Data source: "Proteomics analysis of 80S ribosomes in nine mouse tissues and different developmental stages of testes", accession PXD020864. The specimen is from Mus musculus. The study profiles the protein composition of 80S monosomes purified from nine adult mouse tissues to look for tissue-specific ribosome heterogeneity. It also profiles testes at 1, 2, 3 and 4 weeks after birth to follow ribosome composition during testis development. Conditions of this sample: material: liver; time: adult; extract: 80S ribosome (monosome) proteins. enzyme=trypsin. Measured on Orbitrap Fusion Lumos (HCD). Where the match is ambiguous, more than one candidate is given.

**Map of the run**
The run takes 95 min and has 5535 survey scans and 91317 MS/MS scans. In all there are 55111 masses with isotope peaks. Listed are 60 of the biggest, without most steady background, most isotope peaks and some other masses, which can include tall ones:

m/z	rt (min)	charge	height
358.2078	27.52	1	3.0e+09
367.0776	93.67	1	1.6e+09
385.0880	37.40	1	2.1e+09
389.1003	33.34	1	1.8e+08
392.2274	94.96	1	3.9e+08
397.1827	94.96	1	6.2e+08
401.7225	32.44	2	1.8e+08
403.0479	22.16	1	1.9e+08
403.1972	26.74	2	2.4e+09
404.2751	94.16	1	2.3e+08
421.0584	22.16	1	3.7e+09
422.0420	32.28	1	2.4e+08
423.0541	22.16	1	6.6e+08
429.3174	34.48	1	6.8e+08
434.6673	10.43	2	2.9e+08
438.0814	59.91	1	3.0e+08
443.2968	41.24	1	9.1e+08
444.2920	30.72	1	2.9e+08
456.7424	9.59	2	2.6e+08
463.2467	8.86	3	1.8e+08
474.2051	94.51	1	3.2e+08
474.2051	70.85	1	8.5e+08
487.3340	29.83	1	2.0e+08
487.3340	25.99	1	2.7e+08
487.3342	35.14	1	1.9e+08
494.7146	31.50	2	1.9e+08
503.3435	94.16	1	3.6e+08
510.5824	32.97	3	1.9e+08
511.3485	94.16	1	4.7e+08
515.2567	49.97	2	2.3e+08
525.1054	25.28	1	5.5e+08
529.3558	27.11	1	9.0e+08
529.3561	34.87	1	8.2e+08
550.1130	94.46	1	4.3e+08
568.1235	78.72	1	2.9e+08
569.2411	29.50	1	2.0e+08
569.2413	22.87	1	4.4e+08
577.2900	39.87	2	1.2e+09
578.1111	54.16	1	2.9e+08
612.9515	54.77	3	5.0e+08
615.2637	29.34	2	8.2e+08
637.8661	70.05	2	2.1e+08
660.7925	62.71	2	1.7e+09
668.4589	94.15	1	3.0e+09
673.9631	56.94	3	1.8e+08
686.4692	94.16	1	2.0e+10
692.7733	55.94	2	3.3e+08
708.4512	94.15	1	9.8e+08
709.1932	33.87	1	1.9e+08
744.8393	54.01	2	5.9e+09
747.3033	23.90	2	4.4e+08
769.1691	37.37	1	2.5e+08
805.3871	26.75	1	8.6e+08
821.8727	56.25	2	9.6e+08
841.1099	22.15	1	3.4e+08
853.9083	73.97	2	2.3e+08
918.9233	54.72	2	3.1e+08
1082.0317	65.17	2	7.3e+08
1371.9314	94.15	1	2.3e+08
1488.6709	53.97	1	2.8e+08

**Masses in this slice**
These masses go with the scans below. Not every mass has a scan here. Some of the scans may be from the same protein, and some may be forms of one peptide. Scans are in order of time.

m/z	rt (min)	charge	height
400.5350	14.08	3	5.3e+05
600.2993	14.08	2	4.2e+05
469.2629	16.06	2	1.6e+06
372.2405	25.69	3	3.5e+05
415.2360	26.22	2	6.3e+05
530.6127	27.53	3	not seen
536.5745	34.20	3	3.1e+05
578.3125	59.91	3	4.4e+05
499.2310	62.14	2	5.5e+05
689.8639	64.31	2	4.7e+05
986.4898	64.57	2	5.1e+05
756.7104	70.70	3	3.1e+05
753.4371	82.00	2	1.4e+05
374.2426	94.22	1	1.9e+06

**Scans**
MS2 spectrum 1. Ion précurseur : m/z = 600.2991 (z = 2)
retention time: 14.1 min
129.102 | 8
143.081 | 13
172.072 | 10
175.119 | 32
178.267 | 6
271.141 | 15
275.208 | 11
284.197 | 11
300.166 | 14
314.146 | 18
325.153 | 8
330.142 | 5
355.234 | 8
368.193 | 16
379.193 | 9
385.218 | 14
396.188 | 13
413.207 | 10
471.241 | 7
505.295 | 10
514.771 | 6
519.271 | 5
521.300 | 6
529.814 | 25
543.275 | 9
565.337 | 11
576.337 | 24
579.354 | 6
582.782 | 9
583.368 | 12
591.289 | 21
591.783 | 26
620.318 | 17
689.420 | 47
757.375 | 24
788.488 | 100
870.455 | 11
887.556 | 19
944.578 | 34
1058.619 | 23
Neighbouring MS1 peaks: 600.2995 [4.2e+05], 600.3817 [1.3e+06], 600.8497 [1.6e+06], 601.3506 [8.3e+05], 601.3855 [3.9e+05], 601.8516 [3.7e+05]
Peak assignments: y1 (175.119), prec-NH3++ (591.783), y6 (757.375), prec-H2O++ (591.289), y5 (620.318), y7 (870.455), b2 (172.072), y10++ (543.275), y6++ (379.193), y9++ (514.771), b4 (330.142), y4 (519.271)
Likeliest peptide: NGGTLHTC(+57.02)ALR
Reliability: confident
Probably mixed in: AANGVVLATEKK [z=2] - b2 (143.081), y2 (275.208), b4 (314.146), y4 (505.295), y5 (576.337), y6 (689.420), y7 (788.488), y8 (887.556), y9 (944.578), y10 (1058.619)

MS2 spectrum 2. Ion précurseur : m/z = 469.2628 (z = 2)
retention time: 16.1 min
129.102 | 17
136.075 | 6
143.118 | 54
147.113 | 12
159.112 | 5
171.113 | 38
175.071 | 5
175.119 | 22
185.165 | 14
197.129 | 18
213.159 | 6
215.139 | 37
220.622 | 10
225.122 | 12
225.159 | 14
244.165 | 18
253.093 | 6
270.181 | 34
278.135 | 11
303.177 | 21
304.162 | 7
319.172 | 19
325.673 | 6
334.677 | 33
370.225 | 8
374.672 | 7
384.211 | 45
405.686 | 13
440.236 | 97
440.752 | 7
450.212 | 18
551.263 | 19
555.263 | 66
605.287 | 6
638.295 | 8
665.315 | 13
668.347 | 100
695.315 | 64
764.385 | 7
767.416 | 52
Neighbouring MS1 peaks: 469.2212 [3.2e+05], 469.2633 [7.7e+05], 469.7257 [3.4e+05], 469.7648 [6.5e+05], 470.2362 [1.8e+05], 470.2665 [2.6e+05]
Peak assignments: y6 (668.347), y4 (440.236), y5 (555.263), a2 (143.118), y7 (767.416), y7++ (384.211), b2 (171.113), b3 (270.181), y6++ (334.677), y1 (175.119), y3 (303.177), int LV-CO (185.165), y5++ (278.135), y4++ (220.622), y8++ (440.752), int LV (213.159), y6-H2O++ (325.673), int DH (253.093)
Likeliest peptide: GLVLDHGAR
Reliability: confident

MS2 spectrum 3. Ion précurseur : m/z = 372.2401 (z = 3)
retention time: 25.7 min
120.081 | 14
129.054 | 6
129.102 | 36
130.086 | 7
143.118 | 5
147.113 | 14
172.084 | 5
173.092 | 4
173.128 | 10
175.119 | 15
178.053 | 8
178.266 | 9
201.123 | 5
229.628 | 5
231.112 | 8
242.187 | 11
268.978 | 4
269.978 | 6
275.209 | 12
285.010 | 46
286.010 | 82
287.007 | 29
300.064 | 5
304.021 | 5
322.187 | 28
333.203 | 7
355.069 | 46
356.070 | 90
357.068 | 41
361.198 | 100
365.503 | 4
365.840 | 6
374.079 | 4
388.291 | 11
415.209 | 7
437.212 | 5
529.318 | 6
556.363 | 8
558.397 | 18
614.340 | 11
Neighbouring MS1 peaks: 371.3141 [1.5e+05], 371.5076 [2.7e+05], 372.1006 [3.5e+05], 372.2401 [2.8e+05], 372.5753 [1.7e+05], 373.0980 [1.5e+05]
Peak assignments: b3 (361.198), y1-H2O (129.102), y5 (558.397), y1 (147.113), imm F (120.081), y2 (275.209), y3 (388.291), b6 (614.340), y1-NH3 (130.086), a3 (333.203), b4++ (229.628)
Likeliest peptide: RFGPVGILKK
Reliability: confident

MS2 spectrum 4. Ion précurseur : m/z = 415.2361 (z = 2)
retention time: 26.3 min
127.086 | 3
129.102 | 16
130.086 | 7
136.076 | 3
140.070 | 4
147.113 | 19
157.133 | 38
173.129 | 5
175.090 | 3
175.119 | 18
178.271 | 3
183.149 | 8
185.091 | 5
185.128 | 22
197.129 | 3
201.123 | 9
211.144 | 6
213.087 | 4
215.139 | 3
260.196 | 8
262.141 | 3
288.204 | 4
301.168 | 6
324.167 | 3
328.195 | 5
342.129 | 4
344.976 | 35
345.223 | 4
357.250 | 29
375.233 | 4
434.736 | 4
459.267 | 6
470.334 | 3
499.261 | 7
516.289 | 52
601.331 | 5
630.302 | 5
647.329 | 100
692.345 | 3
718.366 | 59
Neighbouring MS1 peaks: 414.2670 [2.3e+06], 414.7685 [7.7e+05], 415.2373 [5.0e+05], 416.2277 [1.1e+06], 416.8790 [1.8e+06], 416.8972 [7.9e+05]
Peak assignments: y3 (357.250), y1 (147.113), y1-H2O (129.102), y2 (260.196), y1-NH3 (130.086), b2-H2O (213.087), b3-H2O (342.129), y4 (470.334)
Likeliest peptide: ETEIPLK
Reliability: probable
Probably mixed in: LAMGNGLR [z=2] - y1 (175.119), b2 (185.128), y2 (288.204), y3 (345.223), y4 (459.267), y5 (516.289), y6 (647.329), y7 (718.366)

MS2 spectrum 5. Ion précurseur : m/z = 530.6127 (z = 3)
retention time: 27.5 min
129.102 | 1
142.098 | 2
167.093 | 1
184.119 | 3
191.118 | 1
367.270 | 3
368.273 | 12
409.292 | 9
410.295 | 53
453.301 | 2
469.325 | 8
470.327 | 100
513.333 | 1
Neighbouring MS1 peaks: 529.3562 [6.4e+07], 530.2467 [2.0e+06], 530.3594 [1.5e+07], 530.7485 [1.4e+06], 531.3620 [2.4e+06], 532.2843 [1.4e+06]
Peak assignments: b5 (513.333)
Likeliest peptide: KAISISENEEWKR
Reliability: possible

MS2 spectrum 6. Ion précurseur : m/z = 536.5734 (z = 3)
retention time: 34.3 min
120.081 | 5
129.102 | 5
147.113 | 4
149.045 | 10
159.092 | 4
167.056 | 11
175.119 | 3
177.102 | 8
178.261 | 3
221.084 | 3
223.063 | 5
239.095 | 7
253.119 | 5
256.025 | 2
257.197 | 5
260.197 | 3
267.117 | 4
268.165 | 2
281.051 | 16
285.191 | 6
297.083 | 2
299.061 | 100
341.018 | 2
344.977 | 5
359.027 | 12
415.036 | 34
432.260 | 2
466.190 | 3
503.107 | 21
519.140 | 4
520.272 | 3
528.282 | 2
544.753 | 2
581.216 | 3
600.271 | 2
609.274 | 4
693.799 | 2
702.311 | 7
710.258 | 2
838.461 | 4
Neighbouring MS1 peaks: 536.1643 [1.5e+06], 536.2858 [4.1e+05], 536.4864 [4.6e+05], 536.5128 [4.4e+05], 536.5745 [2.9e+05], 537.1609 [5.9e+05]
Peak assignments: a2 (177.102), y10++ (702.311), y1-H2O (129.102), y2-H2O (257.197), imm F (120.081), y9++ (609.274), y1 (147.113), imm W (159.092), y8++ (544.753), y10-NH3++ (693.799), y9-H2O++ (600.271)
Likeliest peptide: GFWEC(+57.02)DIQC(+57.02)HKK
Reliability: probable

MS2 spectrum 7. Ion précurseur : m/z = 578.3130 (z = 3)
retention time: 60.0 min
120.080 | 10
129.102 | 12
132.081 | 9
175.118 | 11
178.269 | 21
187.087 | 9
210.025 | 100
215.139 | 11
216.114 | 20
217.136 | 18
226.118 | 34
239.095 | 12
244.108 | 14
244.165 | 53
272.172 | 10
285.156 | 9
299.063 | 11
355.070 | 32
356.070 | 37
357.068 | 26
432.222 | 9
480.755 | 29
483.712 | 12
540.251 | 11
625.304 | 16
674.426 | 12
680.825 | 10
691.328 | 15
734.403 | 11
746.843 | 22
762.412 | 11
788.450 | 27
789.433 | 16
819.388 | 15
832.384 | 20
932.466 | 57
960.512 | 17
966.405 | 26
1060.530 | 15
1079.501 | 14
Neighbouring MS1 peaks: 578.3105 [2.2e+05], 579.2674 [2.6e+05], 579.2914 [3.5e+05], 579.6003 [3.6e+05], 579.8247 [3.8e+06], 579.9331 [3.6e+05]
Peak assignments: y2 (244.165), b7 (832.384), y1-H2O (129.102), y6 (674.426), imm F (120.080)
Likeliest peptide: VC(+57.02)KTDVEINGLFIPK
Reliability: possible

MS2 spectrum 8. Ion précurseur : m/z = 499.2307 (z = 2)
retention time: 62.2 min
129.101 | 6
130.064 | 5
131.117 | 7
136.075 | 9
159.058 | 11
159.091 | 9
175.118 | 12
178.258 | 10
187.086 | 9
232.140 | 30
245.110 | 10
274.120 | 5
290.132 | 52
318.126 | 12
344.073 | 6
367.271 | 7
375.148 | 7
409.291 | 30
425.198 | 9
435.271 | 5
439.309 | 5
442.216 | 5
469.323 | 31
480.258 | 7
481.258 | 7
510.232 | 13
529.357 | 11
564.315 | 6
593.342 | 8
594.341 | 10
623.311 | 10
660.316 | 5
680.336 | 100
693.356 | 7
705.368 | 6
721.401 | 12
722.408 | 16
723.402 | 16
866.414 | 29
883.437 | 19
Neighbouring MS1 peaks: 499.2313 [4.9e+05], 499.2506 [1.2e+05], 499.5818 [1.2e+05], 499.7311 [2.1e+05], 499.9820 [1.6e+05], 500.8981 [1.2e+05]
Peak assignments: y6 (680.336), a2 (290.132), y2 (232.140), y7 (866.414), y4 (510.232), b2 (318.126), y1 (175.118), y5 (623.311), imm Y (136.075), imm W (159.091), y7-NH3++ (425.198), b3 (375.148)
Likeliest peptide: MWGLYDGR
Reliability: confident

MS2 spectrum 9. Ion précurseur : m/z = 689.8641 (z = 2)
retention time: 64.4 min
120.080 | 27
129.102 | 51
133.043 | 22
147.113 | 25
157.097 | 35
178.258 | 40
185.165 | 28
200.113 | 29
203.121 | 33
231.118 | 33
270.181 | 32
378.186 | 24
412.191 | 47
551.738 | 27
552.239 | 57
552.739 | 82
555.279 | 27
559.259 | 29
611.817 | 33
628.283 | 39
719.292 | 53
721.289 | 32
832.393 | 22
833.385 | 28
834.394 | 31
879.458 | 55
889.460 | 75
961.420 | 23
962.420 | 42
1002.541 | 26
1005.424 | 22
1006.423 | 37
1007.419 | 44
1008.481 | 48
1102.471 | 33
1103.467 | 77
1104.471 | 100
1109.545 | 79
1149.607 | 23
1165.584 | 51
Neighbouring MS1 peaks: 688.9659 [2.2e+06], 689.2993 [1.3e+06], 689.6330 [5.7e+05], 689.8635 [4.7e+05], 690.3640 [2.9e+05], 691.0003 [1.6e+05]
Peak assignments: y10 (1109.545), y8 (879.458), a1 (129.102), b1 (157.097), y11++ (611.817), b2 (270.181), imm F (120.080), y10++ (555.279), y1 (147.113)
Likeliest peptide: (+43.01)-IITEGFEAAKEK
Reliability: unlikely

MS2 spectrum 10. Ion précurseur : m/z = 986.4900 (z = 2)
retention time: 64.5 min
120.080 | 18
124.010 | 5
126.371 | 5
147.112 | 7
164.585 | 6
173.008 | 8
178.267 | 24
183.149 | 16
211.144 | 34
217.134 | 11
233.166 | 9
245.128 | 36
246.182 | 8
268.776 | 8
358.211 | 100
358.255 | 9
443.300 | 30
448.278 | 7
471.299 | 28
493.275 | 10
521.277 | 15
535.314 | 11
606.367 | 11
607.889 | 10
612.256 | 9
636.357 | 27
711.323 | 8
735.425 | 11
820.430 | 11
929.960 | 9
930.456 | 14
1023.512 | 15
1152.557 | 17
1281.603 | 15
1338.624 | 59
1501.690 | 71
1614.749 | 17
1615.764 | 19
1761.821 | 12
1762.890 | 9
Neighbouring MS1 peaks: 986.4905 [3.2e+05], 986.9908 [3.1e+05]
Peak assignments: b3 (358.211), y13 (1501.690), y12 (1338.624), int PF (245.128), b2 (211.144), a4 (443.300), b4 (471.299), y6 (636.357), y14 M+1 (1615.764), imm F (120.080), y10 (1152.557), y14 (1614.749), a2 (183.149), int PFIY (521.277), y9 (1023.512), y11 (1281.603), y16++ M+1 (930.456), y15 (1761.821), int PF-CO (217.134), b7 (820.430), y7 (735.425), y5 (535.314), y16++ (929.960), y2 (246.182), y1 (147.112), y4 (448.278)
Likeliest peptide: LPFIYGEEC(+57.02)QVTSTTVK
Reliability: confident

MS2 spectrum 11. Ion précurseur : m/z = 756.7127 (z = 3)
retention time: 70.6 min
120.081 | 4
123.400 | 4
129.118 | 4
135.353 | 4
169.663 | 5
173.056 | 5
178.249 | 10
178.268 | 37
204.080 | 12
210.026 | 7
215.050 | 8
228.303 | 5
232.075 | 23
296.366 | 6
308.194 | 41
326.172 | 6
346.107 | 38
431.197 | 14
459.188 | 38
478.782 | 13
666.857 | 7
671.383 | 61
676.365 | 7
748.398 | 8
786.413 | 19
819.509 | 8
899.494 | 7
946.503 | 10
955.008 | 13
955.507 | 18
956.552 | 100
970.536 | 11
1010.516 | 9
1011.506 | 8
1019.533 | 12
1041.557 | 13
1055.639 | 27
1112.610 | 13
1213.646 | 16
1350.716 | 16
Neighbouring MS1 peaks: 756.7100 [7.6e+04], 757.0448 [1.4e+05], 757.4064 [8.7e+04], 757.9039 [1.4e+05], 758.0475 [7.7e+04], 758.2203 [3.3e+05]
Peak assignments: y7 (671.383), b2 (232.075), y8 (786.413), y20++ M+1 (955.507), y13 (1213.646), y14 (1350.716), y11 (1041.557), y12 (1112.610), y20++ (955.008), a2 (204.080), y10 (970.536), y20-NH3++ (946.503), y21-NH3++ (1010.516), y9 (899.494), y14-H2O++ (666.857), int IDP (326.172)
Likeliest peptide: AC(+57.02)QGMSAVIHTAAAIDPLGAASR
Reliability: probable

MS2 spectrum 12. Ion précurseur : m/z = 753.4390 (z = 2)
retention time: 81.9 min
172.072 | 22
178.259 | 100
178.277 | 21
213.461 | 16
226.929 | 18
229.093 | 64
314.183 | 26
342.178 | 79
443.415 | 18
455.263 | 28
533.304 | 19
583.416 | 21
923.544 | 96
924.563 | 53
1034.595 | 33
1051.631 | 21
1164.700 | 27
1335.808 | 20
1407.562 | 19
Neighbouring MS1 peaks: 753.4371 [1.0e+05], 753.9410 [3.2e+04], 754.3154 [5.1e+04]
Peak assignments: y8 (923.544), b3 (342.178), b2 (229.093), y9-NH3 (1034.595), b4 (455.263), y10 (1164.700), a3 (314.183), b1 (172.072), y5 (583.416), y9 (1051.631)
Likeliest peptide: (+43.01)-QGLLQPENPLLLK
Reliability: probable

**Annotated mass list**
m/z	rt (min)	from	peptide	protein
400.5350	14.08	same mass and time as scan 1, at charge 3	NGGTLHTC(+57.02)ALR	Hsd3b5 (or a close relative)
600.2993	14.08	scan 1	NGGTLHTC(+57.02)ALR	Hsd3b5 (or a close relative)
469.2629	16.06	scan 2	GLVLDHGAR	Cct6a (or a close relative)
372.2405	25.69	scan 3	RFGPVGILKK	Cyp3a13
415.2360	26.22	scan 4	ETEIPLK	Cyp3a13
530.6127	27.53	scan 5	KAISISENEEWKR (uncertain)	Cyp3a13, if the peptide is right
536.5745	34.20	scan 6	GFWEC(+57.02)DIQC(+57.02)HKK	Cyp3a13
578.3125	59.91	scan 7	VC(+57.02)KTDVEINGLFIPK (uncertain)	Cyp3a13, if the peptide is right
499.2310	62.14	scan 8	MWGLYDGR	Cyp3a13
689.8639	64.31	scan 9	(+43.01)-IITEGFEAAKEK (only a guess)	Cct6a, if the peptide is right
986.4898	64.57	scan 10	LPFIYGEEC(+57.02)QVTSTTVK	Hsd3b5
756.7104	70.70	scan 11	AC(+57.02)QGMSAVIHTAAAIDPLGAASR	Hsd3b5 (or a close relative)
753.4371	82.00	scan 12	(+43.01)-QGLLQPENPLLLK	Cyp3a13
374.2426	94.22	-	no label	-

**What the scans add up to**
- Scans 1, 10 and 11: 3 peptides of NADPH-dependent 3-keto-steroid reductase Hsd3b5 (Hsd3b5, Q61694). These scans cover residues 72-94 and 176-203 of its 373 residues. 2 of the peptides could also come from a close relative.
- Scans 3, 4, 6, 8 and 12: 5 peptides of Cytochrome P450 3A13 (Cyp3a13, Q64464). These scans cover residues 56-67, 71-78, 107-116, 470-476 and 480-492 of its 503 residues. Scans 5 and 7 may belong here too.